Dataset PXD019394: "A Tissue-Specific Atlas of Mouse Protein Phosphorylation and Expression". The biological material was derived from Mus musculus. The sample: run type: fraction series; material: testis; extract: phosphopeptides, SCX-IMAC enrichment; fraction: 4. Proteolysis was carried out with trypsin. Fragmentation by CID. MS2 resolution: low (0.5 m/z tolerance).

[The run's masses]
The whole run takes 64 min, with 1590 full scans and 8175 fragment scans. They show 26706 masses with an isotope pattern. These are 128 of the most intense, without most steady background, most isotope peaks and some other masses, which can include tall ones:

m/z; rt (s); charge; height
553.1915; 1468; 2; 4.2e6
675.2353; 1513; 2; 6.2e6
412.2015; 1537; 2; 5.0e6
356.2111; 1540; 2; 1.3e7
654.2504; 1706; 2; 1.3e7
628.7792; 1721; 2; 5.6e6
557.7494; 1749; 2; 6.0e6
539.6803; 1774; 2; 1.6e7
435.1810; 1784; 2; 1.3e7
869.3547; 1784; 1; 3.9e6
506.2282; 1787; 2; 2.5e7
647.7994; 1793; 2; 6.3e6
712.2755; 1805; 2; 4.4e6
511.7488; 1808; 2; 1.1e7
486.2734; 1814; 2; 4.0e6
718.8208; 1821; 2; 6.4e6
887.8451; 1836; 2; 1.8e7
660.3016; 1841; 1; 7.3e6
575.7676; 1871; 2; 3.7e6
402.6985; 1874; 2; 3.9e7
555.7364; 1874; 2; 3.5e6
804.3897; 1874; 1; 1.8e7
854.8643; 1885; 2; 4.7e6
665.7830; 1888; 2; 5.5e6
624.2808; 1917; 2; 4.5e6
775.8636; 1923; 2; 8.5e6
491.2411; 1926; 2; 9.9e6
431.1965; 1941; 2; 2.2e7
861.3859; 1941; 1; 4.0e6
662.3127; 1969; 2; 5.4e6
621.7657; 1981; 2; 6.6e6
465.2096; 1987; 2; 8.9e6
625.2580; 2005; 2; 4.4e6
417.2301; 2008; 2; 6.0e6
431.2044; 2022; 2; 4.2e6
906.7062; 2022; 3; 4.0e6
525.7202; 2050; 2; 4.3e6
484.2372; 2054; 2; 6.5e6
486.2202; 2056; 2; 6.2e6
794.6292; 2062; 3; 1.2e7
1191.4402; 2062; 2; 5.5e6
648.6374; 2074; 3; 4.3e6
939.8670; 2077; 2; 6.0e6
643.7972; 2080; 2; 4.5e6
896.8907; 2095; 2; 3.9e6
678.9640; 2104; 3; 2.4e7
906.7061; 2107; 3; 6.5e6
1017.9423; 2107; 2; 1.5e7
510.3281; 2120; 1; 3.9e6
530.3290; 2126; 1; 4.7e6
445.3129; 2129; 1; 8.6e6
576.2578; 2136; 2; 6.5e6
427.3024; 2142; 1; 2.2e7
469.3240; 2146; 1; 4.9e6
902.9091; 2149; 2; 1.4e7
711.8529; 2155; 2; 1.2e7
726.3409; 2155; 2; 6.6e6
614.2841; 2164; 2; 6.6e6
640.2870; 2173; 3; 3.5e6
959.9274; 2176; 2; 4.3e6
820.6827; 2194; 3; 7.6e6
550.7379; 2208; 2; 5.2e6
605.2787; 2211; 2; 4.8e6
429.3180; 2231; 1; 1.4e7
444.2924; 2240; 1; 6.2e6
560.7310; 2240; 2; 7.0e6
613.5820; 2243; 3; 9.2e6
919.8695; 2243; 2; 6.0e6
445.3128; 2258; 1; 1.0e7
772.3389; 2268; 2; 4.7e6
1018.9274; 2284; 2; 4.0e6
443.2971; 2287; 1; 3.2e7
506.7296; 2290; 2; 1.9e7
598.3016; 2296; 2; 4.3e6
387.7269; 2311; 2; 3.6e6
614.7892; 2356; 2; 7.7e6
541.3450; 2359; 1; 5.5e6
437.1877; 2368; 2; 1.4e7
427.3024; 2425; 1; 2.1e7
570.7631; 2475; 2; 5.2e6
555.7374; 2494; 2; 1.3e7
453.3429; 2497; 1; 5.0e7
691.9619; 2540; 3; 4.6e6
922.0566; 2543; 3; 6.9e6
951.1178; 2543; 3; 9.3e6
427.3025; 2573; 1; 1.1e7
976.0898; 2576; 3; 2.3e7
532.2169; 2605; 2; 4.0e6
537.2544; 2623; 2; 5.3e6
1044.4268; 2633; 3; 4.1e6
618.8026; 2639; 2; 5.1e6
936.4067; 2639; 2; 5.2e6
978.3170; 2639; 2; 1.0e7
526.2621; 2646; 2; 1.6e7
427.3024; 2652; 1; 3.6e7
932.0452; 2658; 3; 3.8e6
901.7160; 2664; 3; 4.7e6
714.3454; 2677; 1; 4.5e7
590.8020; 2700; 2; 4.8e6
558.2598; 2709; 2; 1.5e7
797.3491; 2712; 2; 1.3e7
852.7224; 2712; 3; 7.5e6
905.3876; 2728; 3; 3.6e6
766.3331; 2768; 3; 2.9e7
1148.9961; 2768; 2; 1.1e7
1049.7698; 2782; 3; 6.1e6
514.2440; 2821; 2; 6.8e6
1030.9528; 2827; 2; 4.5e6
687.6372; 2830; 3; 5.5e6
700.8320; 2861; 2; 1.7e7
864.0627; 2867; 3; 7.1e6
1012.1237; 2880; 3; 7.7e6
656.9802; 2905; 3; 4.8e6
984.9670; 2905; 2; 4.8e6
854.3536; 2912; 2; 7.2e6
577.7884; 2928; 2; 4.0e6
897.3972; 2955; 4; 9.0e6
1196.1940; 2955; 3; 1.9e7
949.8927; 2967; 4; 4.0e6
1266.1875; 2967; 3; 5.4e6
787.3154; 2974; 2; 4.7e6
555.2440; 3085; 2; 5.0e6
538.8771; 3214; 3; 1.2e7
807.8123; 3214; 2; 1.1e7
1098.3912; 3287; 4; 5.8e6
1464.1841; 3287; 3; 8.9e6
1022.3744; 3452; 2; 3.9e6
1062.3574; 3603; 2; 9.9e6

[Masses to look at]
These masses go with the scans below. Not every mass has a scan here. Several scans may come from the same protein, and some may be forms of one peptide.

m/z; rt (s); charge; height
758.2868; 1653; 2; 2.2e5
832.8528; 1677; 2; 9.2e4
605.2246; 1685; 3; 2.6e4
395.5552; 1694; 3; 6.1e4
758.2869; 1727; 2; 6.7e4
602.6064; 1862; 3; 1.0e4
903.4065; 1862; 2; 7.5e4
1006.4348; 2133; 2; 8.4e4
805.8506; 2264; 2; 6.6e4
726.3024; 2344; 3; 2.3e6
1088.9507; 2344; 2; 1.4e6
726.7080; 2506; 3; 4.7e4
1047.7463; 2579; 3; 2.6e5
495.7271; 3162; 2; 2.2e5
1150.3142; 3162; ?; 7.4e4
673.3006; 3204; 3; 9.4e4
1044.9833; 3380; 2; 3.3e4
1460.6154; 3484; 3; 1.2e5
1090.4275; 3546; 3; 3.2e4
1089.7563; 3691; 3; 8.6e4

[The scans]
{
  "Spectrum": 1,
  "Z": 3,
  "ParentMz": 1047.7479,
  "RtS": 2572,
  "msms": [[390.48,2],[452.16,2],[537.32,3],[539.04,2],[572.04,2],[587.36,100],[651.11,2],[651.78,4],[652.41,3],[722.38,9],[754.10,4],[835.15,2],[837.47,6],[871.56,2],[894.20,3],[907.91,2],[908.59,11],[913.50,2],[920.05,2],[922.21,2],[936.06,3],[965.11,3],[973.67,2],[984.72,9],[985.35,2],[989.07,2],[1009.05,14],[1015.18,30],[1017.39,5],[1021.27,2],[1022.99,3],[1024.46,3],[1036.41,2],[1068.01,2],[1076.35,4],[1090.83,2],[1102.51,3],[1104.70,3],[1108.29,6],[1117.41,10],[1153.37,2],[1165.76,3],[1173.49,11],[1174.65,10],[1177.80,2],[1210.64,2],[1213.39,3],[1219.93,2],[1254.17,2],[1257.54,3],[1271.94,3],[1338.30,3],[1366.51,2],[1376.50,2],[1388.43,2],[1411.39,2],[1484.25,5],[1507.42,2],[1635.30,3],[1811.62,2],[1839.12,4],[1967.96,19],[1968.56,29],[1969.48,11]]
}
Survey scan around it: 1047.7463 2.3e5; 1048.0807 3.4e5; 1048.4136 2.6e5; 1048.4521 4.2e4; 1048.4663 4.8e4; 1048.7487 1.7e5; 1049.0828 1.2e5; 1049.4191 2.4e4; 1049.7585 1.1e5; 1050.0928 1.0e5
Best candidate: NYAGEEEEEGSGS(ph)SEGFEPPAADGQFSGAR
Assignment confidence: 35%
Alternatives: NYAGEEEEEGSGSS(ph)EGFEPPAADGQFSGAR (confidence 25%); NYAGEEEEEGS(ph)GSSEGFEPPAADGQFSGAR (confidence 25%)
Source protein: Y-box-binding protein 3 (Ybx3, Q9JKB3)
Annotated peaks under the best match:
* 537.32 = y5
* 587.36 = y12 2+
* 651.78 = y13 2+
* 722.38 = y7
* 837.47 = y8
* 871.56 = b17-H3PO4 2+
* 908.59 = y9
* 922.21 = b8
* 936.06 = b18-H3PO4 2+
* 984.72 = b18 2+ or b19-H3PO4 2+
* 1015.18 = precursor-H3PO4 3+
* 1017.39 = y20 2+
* 1024.46 = b19-H2O 2+
* 1076.35 = y11
* 1108.29 = b10
* 1117.41 = b21 2+
* 1173.49 = y12
* 1210.64 = b23 2+
* 1254.17 = b25-H3PO4 2+
* 1376.50 = b26 2+
* 1484.25 = b29 2+
* 1635.30 = b15
* 1968.56 = b18
* 1969.48 = b18 isotope

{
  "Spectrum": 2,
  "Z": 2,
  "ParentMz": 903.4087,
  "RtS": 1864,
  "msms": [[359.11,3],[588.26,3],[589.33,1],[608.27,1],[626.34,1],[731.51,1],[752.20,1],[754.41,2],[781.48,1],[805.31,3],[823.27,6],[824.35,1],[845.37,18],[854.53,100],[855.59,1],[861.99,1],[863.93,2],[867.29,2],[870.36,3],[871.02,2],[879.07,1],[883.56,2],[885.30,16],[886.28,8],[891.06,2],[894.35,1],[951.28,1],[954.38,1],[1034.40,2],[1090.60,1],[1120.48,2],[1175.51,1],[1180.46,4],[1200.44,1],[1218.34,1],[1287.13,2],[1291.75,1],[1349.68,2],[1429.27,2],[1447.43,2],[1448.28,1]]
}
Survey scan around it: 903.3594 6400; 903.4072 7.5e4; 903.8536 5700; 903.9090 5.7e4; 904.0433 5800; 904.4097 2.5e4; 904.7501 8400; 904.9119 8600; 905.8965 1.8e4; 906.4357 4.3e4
Best candidate: (pyro)-QKEGAEGAS(ph)PSLSAAPSR
Assignment confidence: 85%
Alternatives: something else (confidence 15%)
Source protein: ATPase family gene 2 protein homolog A (Afg2a, Q3UMC0)
Annotated peaks:
* 359.11 = y3
* 588.26 = y6
* 589.33 = y6 isotope
* 754.41 = b8
* 823.27 = b9-H3PO4
* 824.35 = b9-H3PO4 isotope
* 854.53 = precursor-H3PO4 2+
* 885.30 = y9
* 886.28 = y9 isotope
* 954.38 = y10-H3PO4
* 1034.40 = y10-H2O
* 1120.48 = b12-H3PO4
* 1180.46 = y12
* 1349.68 = b15-H3PO4

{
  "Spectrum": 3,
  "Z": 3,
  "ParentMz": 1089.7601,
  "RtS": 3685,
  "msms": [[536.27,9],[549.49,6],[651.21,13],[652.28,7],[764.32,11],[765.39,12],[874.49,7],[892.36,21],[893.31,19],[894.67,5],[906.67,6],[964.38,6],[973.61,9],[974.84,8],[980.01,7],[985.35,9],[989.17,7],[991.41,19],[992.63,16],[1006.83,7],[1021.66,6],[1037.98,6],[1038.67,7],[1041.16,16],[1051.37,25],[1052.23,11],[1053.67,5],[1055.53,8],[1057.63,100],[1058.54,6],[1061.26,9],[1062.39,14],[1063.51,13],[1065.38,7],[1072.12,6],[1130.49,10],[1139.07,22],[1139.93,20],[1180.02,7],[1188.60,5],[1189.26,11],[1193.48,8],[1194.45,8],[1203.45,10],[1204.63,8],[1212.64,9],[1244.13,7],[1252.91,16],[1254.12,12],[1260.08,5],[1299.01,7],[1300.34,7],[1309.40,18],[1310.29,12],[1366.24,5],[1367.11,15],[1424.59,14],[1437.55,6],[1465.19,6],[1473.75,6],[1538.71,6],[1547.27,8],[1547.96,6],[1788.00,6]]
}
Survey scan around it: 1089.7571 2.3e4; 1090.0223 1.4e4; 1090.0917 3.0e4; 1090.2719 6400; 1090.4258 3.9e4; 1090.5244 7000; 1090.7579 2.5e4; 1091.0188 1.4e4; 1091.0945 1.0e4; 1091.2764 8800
Best candidate: SEC(cam)SQASC(cam)TES(ph)KS(ph)EVDEMAVQLDDVFR
Assignment confidence: 15%
Alternatives: S(ph)EC(cam)S(ph)QASC(cam)TESKSEVDEMAVQLDDVFR (confidence 10%); SEC(cam)S(ph)QAS(ph)C(cam)TESKSEVDEMAVQLDDVFR (confidence 10%); S(ph)EC(cam)SQAS(ph)C(cam)TESKSEVDEMAVQLDDVFR (confidence 10%); something else (confidence 55%)
Source protein: MORC family CW-type zinc finger protein 3 (Morc3, F7BJB9), if the peptide is right
Annotated peaks under the best match:
* 536.27 = y4
* 651.21 = y5
* 652.28 = y5 isotope
* 764.32 = y6
* 892.36 = y7
* 906.67 = b15-H2O 2+
* 973.61 = b16 2+
* 991.41 = y8
* 1037.98 = b17 2+
* 1055.53 = y17-H2O 2+
* 1062.39 = y9
* 1130.49 = y19-H3PO4 2+ or b19-NH3 2+
* 1139.07 = b19 2+
* 1188.60 = b20 2+
* 1193.48 = y10
* 1203.45 = b21-H3PO4 2+
* 1252.91 = b21 2+
* 1260.08 = b22-H3PO4 2+
* 1309.40 = b22 2+
* 1424.59 = b25-H3PO4 2+
* 1437.55 = y12
* 1547.27 = b26 2+

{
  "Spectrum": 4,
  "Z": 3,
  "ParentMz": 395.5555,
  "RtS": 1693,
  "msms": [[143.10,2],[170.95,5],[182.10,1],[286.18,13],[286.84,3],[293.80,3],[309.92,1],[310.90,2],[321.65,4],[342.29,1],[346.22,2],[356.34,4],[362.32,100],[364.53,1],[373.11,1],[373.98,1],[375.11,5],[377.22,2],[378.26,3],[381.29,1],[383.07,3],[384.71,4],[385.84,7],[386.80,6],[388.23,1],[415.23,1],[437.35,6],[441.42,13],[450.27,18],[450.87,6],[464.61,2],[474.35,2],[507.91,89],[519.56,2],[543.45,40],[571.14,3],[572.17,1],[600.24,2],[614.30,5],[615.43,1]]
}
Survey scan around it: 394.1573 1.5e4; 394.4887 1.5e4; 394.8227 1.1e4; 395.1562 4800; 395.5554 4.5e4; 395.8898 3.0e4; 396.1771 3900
Best candidate: VADEKAPVIDK
Assignment confidence: 99%
Source protein: Synaptonemal complex protein 3 (Sycp3, P70281)
Annotated peaks:
* 143.10 = a2
* 170.95 = b2
* 286.18 = b3 or y5 2+
* 321.65 = y6 2+
* 356.34 = b7 2+
* 375.11 = y3
* 385.84 = y7 2+
* 441.42 = y8-H2O 2+
* 450.27 = y8 2+
* 507.91 = y9 2+
* 543.45 = y10 2+
* 571.14 = y5
* 572.17 = y5 isotope
* 614.30 = b6
* 615.43 = b6 isotope

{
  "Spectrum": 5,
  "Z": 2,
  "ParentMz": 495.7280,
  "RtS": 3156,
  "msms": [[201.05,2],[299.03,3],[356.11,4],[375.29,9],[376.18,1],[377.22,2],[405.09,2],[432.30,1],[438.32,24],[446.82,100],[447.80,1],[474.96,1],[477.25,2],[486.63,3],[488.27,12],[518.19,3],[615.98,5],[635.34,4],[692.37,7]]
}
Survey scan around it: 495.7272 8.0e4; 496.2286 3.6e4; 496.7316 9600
Best candidate: S(ph)MGFLSIR
Assignment confidence: 99%
Source protein: Tyrosine-protein phosphatase non-receptor type 13 (Ptpn13, Q64512)
Annotated peaks:
* 201.05 = b2-H3PO4
* 299.03 = b2
* 356.11 = b3
* 375.29 = y3
* 376.18 = y3 isotope
* 405.09 = b4-H3PO4
* 446.82 = precursor-H3PO4 2+
* 486.63 = precursor-H2O 2+
* 488.27 = y4
* 518.19 = b5-H3PO4
* 635.34 = y5
* 692.37 = y6

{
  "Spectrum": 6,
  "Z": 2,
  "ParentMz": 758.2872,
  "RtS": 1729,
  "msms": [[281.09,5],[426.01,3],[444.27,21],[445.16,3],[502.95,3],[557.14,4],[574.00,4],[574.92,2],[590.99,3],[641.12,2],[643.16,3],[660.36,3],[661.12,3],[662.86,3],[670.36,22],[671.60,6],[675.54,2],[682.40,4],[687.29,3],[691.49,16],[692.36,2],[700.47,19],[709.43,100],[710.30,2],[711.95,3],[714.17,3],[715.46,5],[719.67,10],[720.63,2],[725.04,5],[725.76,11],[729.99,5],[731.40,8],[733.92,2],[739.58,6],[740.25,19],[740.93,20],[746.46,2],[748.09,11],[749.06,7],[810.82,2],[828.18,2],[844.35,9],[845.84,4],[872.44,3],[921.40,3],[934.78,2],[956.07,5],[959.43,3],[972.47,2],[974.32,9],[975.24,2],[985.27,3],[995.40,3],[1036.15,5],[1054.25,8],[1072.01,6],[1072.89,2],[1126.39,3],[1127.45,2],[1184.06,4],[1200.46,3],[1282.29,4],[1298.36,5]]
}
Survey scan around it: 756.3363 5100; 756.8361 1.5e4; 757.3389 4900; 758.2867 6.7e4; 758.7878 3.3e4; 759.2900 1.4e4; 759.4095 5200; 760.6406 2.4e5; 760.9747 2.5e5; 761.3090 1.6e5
Best candidate: GC(cam)GDS(ph)DSSPEPLSK
Assignment confidence: 95%
Source protein: Synaptonemal complex protein 3 (Sycp3, P70281)
Annotated peaks:
* 444.27 = y4
* 445.16 = y4 isotope
* 557.14 = b5
* 574.00 = b6-H3PO4
* 574.92 = b6-H3PO4 isotope
* 661.12 = b7-H3PO4
* 670.36 = y6
* 709.43 = precursor-H3PO4 2+
* 740.25 = y7-NH3
* 740.93 = b7-H2O
* 748.09 = b8-H3PO4
* 749.06 = b8-H3PO4 isotope
* 828.18 = b8-H2O
* 844.35 = y8
* 959.43 = y9
* 974.32 = b10-H3PO4
* 975.24 = b10-H3PO4 isotope
* 1054.25 = b10-H2O
* 1126.39 = y10
* 1127.45 = y10 isotope
* 1200.46 = y12-H3PO4
* 1282.29 = b12
* 1298.36 = y12

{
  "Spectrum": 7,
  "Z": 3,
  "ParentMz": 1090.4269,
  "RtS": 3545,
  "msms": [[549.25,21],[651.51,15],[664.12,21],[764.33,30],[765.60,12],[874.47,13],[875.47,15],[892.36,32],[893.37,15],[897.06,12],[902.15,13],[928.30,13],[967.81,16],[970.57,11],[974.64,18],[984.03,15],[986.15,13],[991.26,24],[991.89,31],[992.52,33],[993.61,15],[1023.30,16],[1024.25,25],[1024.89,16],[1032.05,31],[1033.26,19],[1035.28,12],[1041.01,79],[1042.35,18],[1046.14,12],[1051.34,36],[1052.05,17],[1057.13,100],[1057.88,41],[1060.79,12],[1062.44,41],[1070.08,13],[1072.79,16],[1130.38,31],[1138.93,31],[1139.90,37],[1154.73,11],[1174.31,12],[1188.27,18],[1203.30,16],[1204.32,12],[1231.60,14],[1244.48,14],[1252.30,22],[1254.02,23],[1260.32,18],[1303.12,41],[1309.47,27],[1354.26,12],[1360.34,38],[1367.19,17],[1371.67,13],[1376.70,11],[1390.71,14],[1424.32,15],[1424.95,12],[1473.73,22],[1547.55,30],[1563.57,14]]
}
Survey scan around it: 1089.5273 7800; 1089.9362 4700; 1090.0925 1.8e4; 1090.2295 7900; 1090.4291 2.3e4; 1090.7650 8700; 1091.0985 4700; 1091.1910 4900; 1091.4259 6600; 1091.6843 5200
Best candidate: SEC(cam)SQASC(cam)T(ph)ESKS(ph)EVDEMAVQLDDVFR isolated at M+2
Assignment confidence: 20%
Alternatives: SEC(cam)SQASC(cam)T(ph)ES(ph)KSEVDEMAVQLDDVFR isolated at M+2 (confidence 15%); SEC(cam)SQAS(ph)C(cam)TESKS(ph)EVDEMAVQLDDVFR isolated at M+2 (confidence 15%); SEC(cam)SQAS(ph)C(cam)TES(ph)KSEVDEMAVQLDDVFR isolated at M+2 (confidence 10%); something else (confidence 40%)
Source protein: MORC family CW-type zinc finger protein 3 (Morc3, F7BJB9), if the peptide is right
Annotated peaks under the best match:
* 764.33 = y6
* 892.36 = y7
* 893.37 = y7 isotope
* 1024.25 = y17 2+
* 1057.13 = precursor-H3PO4 3+
* 1062.44 = y9
* 1138.93 = b19 2+
* 1139.90 = b20-H3PO4 2+
* 1188.27 = b20 2+
* 1203.30 = b10-NH3 or b21-H3PO4 2+
* 1252.30 = b21 2+
* 1254.02 = y21-H3PO4 2+
* 1303.12 = y21 2+
* 1424.95 = b25-H3PO4 2+
* 1473.73 = b25 2+
* 1547.55 = b26 2+

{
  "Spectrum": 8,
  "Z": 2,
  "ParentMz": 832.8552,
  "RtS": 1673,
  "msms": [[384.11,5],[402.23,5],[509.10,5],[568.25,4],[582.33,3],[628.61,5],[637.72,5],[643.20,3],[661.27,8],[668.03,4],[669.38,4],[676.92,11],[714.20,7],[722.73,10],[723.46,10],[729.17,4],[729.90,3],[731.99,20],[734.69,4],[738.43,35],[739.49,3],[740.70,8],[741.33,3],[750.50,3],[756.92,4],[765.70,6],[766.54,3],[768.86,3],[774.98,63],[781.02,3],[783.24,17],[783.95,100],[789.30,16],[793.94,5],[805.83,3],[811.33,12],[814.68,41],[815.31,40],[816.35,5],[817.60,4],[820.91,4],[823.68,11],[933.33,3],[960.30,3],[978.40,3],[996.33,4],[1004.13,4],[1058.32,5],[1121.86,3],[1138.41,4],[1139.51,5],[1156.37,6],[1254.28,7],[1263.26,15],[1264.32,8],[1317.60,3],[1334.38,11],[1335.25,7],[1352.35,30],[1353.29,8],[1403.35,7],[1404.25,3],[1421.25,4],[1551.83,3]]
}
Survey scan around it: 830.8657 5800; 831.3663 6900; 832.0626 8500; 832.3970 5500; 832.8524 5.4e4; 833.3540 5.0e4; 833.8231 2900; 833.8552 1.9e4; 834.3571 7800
Best candidate: SPQPVC(cam)S(ph)PAGSDGTPK
Assignment confidence: 95%
Source protein: Nipped-B-like protein (Nipbl, Q6KCD5)
Annotated peaks:
* 384.11 = y4-H2O
* 402.23 = y4
* 509.10 = b5
* 643.20 = y7-H2O
* 661.27 = y7
* 676.92 = y13 2+
* 714.20 = y8-H2O
* 731.99 = y8
* 738.43 = b7-H3PO4
* 739.49 = b7-H3PO4 isotope
* 783.95 = precursor-H3PO4 2+
* 789.30 = y15 2+
* 811.33 = y9-H2O
* 823.68 = precursor-H2O 2+
* 933.33 = b8
* 996.33 = y10
* 1004.13 = b9
* 1058.32 = y11-H3PO4
* 1156.37 = y11
* 1254.28 = y13-H3PO4
* 1263.26 = b12
* 1264.32 = b12 isotope
* 1334.38 = y13-H2O
* 1335.25 = y13-H2O isotope
* 1352.35 = y13
* 1353.29 = y13 isotope
* 1403.35 = b14-H2O
* 1421.25 = b14

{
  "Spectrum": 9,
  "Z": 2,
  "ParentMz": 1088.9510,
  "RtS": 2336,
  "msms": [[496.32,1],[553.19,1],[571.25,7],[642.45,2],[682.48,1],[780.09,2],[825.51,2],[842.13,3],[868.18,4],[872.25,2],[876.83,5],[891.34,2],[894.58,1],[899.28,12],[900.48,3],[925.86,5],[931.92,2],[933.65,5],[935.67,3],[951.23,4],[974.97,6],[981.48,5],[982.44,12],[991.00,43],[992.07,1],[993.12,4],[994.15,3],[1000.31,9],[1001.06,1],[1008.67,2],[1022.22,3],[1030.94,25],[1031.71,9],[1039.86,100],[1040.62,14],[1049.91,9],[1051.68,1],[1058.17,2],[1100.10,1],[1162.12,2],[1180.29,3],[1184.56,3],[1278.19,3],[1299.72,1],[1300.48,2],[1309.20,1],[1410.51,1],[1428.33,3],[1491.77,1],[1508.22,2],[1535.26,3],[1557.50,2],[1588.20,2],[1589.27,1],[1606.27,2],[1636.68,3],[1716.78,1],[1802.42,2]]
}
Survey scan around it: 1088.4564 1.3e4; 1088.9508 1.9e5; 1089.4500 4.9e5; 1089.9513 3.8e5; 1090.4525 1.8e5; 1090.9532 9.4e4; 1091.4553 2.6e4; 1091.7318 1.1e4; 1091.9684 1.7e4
Best candidate: DLS(ph)GS(ph)EEDVADEKAPVIDK
Assignment confidence: 99%
Source protein: Synaptonemal complex protein 3 (Sycp3, P70281)
Annotated peaks:
* 571.25 = y5
* 642.45 = y6
* 780.09 = b7-H3PO4
* 842.13 = y16-H3PO4 2+
* 899.28 = y8
* 900.48 = y8 isotope
* 925.86 = y17-H3PO4 2+
* 982.44 = y18-H3PO4 2+
* 993.12 = b8
* 1022.22 = y18-H2O 2+
* 1039.86 = precursor-H3PO4 2+
* 1180.29 = b11-H3PO4
* 1184.56 = y11
* 1278.19 = b11
* 1309.20 = b12-H3PO4
* 1535.26 = b13
* 1606.27 = b14
* 1802.42 = b16

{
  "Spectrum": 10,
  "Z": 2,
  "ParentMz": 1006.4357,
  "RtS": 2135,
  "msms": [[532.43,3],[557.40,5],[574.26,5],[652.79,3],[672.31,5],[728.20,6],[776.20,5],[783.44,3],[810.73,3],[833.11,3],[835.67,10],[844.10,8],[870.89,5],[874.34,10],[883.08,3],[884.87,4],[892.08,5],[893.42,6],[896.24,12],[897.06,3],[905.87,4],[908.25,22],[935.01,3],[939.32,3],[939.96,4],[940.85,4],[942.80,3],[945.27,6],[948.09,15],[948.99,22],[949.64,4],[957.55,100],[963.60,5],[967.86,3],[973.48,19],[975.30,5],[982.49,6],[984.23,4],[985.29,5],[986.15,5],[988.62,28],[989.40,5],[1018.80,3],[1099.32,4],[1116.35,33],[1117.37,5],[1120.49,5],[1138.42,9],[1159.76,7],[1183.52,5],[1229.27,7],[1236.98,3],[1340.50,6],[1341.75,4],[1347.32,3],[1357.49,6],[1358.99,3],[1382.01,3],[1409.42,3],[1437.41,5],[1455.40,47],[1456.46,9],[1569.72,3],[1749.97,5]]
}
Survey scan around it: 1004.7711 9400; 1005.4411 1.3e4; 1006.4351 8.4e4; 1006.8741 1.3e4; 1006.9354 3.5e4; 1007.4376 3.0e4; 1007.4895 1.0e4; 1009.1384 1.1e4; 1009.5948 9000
Best candidate: LLDTNPEINQSDSQDS(ph)R
Assignment confidence: 50%
Alternatives: LLDTNPEINQSDS(ph)QDSR (confidence 45%)
Source protein: E3 ubiquitin-protein ligase TRIP12 (Trip12, G5E870)
Annotated peaks under the best match:
* 574.26 = y5-H3PO4
* 728.20 = y12 2+
* 776.20 = y7-H3PO4
* 783.44 = b7
* 835.67 = y14 2+
* 874.34 = y7
* 893.42 = y15 2+
* 896.24 = b8
* 897.06 = b8 isotope
* 957.55 = precursor-H3PO4 2+
* 984.23 = y8-H2O
* 985.29 = y8-NH3
* 1099.32 = y9-NH3
* 1116.35 = y9
* 1117.37 = y9 isotope
* 1120.49 = b10-H2O
* 1138.42 = b10
* 1229.27 = y10
* 1357.49 = y12-H3PO4
* 1409.42 = b13-H2O
* 1437.41 = y12-H2O
* 1455.40 = y12
* 1456.46 = y12 isotope

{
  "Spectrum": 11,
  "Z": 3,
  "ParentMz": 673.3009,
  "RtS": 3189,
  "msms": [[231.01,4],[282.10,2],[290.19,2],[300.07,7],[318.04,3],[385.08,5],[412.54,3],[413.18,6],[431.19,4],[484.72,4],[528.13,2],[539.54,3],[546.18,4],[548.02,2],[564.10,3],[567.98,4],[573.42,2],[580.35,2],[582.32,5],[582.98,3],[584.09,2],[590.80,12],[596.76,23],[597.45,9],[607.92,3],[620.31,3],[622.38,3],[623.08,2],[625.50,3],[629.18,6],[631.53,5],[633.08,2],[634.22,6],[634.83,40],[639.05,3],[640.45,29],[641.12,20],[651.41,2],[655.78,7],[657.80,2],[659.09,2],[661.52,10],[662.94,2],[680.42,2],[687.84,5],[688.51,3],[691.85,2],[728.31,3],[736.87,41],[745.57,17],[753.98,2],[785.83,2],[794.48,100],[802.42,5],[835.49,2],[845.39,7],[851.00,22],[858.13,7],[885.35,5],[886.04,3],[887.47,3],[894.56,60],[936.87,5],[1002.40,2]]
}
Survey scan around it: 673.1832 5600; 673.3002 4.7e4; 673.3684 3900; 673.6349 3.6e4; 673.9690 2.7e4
Best candidate: DDSLDLS(ph)PQGRLS(ph)DVLK
Assignment confidence: 99%
Source protein: E3 ubiquitin-protein ligase TRIP12 (Trip12, G5E870)
Annotated peaks:
* 231.01 = b2
* 290.19 = a3
* 300.07 = b3-H2O
* 318.04 = b3
* 431.19 = b4
* 546.18 = b5
* 590.80 = y15-H2O 3+
* 596.76 = y10 2+ or y15 3+
* 634.83 = y16 3+
* 640.45 = b12-H3PO4 2+
* 687.84 = y12-H3PO4 2+
* 736.87 = y12 2+
* 745.57 = y13-H3PO4 2+
* 794.48 = y13 2+
* 845.39 = y15-H3PO4 2+
* 851.00 = y14 2+
* 887.47 = b16-H3PO4 2+
* 894.56 = y15 2+

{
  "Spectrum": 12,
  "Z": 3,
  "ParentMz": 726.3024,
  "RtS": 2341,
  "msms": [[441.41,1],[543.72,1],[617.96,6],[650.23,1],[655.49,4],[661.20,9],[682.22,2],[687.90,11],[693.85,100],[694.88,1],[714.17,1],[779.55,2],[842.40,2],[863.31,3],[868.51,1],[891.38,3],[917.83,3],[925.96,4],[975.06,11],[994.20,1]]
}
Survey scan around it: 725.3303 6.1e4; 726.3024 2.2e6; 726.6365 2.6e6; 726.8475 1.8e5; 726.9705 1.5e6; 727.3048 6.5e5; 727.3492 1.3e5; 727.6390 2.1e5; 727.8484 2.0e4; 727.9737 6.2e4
Best candidate: DLS(ph)GS(ph)EEDVADEKAPVIDK
Assignment confidence: 90%
Source protein: Synaptonemal complex protein 3 (Sycp3, P70281)
Annotated peaks:
* 617.96 = y17-H3PO4 3+
* 687.90 = y18 3+
* 693.85 = precursor-H3PO4 3+
* 863.31 = y15 2+
* 891.38 = y16 2+
* 925.96 = y17-H3PO4 2+
* 975.06 = y17 2+

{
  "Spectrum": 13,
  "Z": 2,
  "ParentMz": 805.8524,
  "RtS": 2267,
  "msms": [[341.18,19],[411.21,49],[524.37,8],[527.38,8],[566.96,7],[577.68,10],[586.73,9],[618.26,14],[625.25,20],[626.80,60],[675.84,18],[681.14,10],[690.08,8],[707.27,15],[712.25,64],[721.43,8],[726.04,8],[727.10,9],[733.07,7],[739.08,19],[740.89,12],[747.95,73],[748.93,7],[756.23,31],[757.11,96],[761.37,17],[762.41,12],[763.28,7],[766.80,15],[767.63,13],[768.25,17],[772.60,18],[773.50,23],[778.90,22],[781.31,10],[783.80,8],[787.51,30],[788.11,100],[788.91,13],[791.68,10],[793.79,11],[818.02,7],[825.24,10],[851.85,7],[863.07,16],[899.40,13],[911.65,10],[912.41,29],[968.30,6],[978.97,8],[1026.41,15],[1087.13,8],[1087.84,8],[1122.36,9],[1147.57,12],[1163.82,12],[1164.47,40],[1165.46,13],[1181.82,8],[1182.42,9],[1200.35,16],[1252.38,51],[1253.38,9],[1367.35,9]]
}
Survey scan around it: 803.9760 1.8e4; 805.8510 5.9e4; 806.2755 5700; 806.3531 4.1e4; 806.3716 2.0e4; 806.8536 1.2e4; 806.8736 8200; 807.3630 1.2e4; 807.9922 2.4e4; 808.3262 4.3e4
Best candidate: ENDPENSLSTLS(ph)PK
Assignment confidence: 99%
Source protein: Little elongation complex subunit 1 (Ice1, E9Q286)
Annotated peaks:
* 411.21 = y3
* 527.38 = y5-H3PO4
* 625.25 = y5
* 626.80 = y11 2+
* 681.14 = b6-H2O
* 712.25 = y6
* 757.11 = precursor-H3PO4 2+
* 768.25 = b7-H2O
* 825.24 = y7
* 899.40 = b8
* 912.41 = y8
* 968.30 = b9-H2O
* 1026.41 = y9
* 1182.42 = b11-H2O
* 1200.35 = b11
* 1252.38 = y11
* 1253.38 = y11 isotope
* 1367.35 = b12 or y12

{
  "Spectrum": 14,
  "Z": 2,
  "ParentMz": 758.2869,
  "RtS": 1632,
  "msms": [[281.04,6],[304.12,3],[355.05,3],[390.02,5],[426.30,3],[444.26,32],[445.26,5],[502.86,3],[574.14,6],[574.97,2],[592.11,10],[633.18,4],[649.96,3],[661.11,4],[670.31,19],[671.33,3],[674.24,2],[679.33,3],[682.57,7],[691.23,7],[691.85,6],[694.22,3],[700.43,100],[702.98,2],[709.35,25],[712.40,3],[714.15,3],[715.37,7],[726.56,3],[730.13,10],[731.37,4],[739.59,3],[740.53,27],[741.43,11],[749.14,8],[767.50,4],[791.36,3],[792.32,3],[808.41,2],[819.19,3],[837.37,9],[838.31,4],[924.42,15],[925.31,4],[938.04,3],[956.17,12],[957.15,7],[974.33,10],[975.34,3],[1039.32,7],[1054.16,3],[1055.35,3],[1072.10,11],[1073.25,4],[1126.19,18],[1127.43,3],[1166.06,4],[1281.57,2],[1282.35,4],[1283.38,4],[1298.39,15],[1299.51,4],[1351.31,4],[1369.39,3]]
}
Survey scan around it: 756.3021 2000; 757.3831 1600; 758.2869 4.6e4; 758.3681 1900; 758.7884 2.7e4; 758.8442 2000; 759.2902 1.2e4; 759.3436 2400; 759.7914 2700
Same precursor as scan 6, but 2 min earlier. A modification may sit on another residue here, which would move the fragments between the two sites. Recurring here: that scan's b12, y4, y6, y10 and y12.
Best candidate: GC(cam)GDSDSS(ph)PEPLSK
Assignment confidence: 99%
Source protein: Synaptonemal complex protein 3 (Sycp3, P70281)
Annotated peaks:
* 390.02 = b4
* 426.30 = y4-H2O
* 444.26 = y4
* 445.26 = y4 isotope
* 574.14 = b6-H2O
* 574.97 = b6-H2O isotope
* 592.11 = b6
* 661.11 = b7-H2O
* 670.31 = y6
* 671.33 = y6 isotope
* 709.35 = precursor-H3PO4 2+
* 730.13 = y13 2+
* 837.37 = y7
* 838.31 = y7 isotope
* 924.42 = y8
* 974.33 = b10-H3PO4
* 975.34 = b10-H3PO4 isotope
* 1039.32 = y9
* 1054.16 = b10-H2O
* 1072.10 = b10
* 1073.25 = b10 isotope
* 1126.19 = y10
* 1282.35 = b12
* 1283.38 = b12 isotope
* 1298.39 = y12
* 1299.51 = y12 isotope
* 1351.31 = b13-H2O
* 1369.39 = b13

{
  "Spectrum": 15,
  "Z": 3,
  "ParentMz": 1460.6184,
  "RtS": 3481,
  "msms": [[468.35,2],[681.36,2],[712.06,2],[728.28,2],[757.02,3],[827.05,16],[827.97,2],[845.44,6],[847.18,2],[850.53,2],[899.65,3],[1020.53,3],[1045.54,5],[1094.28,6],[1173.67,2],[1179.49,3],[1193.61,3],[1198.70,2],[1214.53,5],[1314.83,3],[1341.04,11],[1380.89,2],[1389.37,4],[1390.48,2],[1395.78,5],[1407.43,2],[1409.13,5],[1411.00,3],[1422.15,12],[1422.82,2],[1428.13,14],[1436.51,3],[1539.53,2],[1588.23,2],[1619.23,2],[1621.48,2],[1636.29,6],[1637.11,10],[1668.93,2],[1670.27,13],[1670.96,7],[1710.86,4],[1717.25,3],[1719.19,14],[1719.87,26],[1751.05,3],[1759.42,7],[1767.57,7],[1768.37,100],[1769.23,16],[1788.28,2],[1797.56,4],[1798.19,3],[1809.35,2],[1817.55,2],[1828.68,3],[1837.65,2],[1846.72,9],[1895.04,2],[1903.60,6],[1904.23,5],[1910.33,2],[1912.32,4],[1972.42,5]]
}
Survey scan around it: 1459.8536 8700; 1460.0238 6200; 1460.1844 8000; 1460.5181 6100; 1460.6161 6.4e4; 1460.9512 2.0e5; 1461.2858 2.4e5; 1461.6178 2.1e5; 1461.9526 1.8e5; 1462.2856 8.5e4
Best candidate: FIVTLDGVPS(ph)PPGYMS(ph)DQEEEMC(cam)FEGMKPVNQTSASNK
Assignment confidence: 65%
Alternatives: FIVTLDGVPS(ph)PPGY(ph)MSDQEEEMC(cam)FEGMKPVNQTSASNK (confidence 20%); something else (confidence 15%)
Source protein: Zinc finger CCCH domain-containing protein 14 (Zc3h14, Q8BJ05)
Annotated peaks under the best match:
* 845.44 = b8
* 899.65 = y16 2+
* 1045.54 = y10
* 1094.28 = y19 2+
* 1173.67 = y11
* 1314.83 = y23-H3PO4 2+
* 1341.04 = y35 3+
* 1428.13 = precursor-H3PO4 3+
* 1436.51 = b24-H2O 2+
* 1619.23 = b28-H3PO4 2+
* 1636.29 = y28 2+
* 1670.96 = y29-H3PO4 2+
* 1717.25 = b30-H3PO4 2+
* 1719.19 = y30-H3PO4 2+
* 1719.87 = y29 2+
* 1768.37 = y30 2+
* 1846.72 = y32 2+
* 1903.60 = y33 2+
* 1972.42 = b34-H2O 2+

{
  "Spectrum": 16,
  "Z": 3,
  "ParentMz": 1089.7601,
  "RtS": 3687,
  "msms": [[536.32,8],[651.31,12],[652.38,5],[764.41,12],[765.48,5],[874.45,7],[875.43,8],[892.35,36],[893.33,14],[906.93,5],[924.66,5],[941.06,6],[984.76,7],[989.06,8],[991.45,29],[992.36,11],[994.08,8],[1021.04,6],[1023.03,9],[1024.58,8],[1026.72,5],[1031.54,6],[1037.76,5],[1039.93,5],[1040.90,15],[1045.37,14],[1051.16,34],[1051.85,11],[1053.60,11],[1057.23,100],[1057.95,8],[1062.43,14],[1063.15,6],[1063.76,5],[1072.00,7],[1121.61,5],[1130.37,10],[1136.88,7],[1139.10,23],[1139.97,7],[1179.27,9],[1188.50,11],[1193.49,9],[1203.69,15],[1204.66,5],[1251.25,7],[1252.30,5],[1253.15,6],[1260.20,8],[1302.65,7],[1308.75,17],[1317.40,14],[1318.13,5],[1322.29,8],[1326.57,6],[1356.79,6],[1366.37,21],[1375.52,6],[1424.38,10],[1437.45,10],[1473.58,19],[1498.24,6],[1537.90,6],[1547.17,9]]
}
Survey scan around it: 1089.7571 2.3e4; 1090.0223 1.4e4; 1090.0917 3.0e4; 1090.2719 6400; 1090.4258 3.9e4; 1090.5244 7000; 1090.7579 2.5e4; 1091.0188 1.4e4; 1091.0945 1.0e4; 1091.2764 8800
Best candidate: SEC(cam)SQASC(cam)T(ph)ES(ph)KSEVDEMAVQLDDVFR
Assignment confidence: 15%
Alternatives: S(ph)EC(cam)S(ph)QASC(cam)TESKSEVDEMAVQLDDVFR (confidence 10%); SEC(cam)S(ph)QAS(ph)C(cam)TESKSEVDEMAVQLDDVFR (confidence 10%); S(ph)EC(cam)SQAS(ph)C(cam)TESKSEVDEMAVQLDDVFR (confidence 10%); something else (confidence 55%)
Source protein: MORC family CW-type zinc finger protein 3 (Morc3, F7BJB9), if the peptide is right
Annotated peaks under the best match:
* 536.32 = y4
* 651.31 = y5
* 652.38 = y5 isotope
* 764.41 = y6
* 765.48 = y6 isotope
* 874.45 = y7-H2O
* 875.43 = y7-NH3
* 892.35 = y7
* 893.33 = y7 isotope
* 941.06 = y16 2+
* 989.06 = b17-H3PO4 2+
* 991.45 = y8
* 992.36 = y8 isotope
* 1024.58 = y17 2+
* 1037.76 = b17 2+
* 1039.93 = y18-H3PO4 2+
* 1045.37 = y9-NH3
* 1057.23 = precursor-H3PO4 3+
* 1062.43 = y9
* 1139.10 = b19 2+ or b20-H3PO4 2+
* 1179.27 = b20-H2O 2+ or y19 2+
* 1188.50 = b20 2+
* 1193.49 = y10
* 1203.69 = b21-H3PO4 2+
* 1260.20 = b22-H3PO4 2+
* 1308.75 = b22 2+
* 1317.40 = b23-H3PO4 2+
* 1366.37 = b23 2+
* 1424.38 = b24 2+ or b25-H3PO4 2+
* 1473.58 = b25 2+
* 1547.17 = b26 2+

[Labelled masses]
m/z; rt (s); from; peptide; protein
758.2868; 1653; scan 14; GC(cam)GDSDSS(ph)PEPLSK; Sycp3
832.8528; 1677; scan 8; SPQPVC(cam)S(ph)PAGSDGTPK; Nipbl
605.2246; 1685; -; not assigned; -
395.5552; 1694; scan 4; VADEKAPVIDK; Sycp3
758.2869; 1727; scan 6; GC(cam)GDS(ph)DSSPEPLSK; Sycp3
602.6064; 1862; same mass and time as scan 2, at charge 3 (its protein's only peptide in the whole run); (pyro)-QKEGAEGAS(ph)PSLSAAPSR; Afg2a (rests on one peptide)
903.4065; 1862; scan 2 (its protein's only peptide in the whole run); (pyro)-QKEGAEGAS(ph)PSLSAAPSR; Afg2a (rests on one peptide)
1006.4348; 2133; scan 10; LLDTNPEINQSDSQDS(ph)R (site uncertain); Trip12
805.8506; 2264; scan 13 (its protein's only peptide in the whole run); ENDPENSLSTLS(ph)PK; Ice1 (rests on one peptide)
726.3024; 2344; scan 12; DLS(ph)GS(ph)EEDVADEKAPVIDK; Sycp3
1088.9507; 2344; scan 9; DLS(ph)GS(ph)EEDVADEKAPVIDK; Sycp3
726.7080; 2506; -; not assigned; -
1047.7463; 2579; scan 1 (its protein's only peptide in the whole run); NYAGEEEEEGSGS(ph)SEGFEPPAADGQFSGAR (site uncertain); Ybx3 (rests on one peptide)
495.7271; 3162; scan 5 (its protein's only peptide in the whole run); S(ph)MGFLSIR; Ptpn13 (rests on one peptide)
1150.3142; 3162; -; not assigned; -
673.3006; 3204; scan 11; DDSLDLS(ph)PQGRLS(ph)DVLK; Trip12
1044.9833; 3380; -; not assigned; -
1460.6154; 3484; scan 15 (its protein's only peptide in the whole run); FIVTLDGVPS(ph)PPGYMS(ph)DQEEEMC(cam)FEGMKPVNQTSASNK (site uncertain); Zc3h14 (rests on one peptide)
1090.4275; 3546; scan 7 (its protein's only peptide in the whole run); SEC(cam)SQASC(cam)T(ph)ESKS(ph)EVDEMAVQLDDVFR isolated at M+2 (only a guess); Morc3, if the peptide is right (rests on one peptide)
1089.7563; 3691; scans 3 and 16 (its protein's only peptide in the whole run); SEC(cam)SQASC(cam)T(ph)ES(ph)KSEVDEMAVQLDDVFR (only a guess); Morc3, if the peptide is right (rests on one peptide)

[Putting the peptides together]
- Scans 4, 6, 9, 12 and 14: 3 peptides of Synaptonemal complex protein 3 (Sycp3, P70281). These scans cover residues 4-17 and 53-71 of its 254 residues.
- Scans 10 and 11: 2 peptides of E3 ubiquitin-protein ligase TRIP12 (Trip12, G5E870). These scans cover residues 1018-1034 and 1598-1614 of its 2025 residues.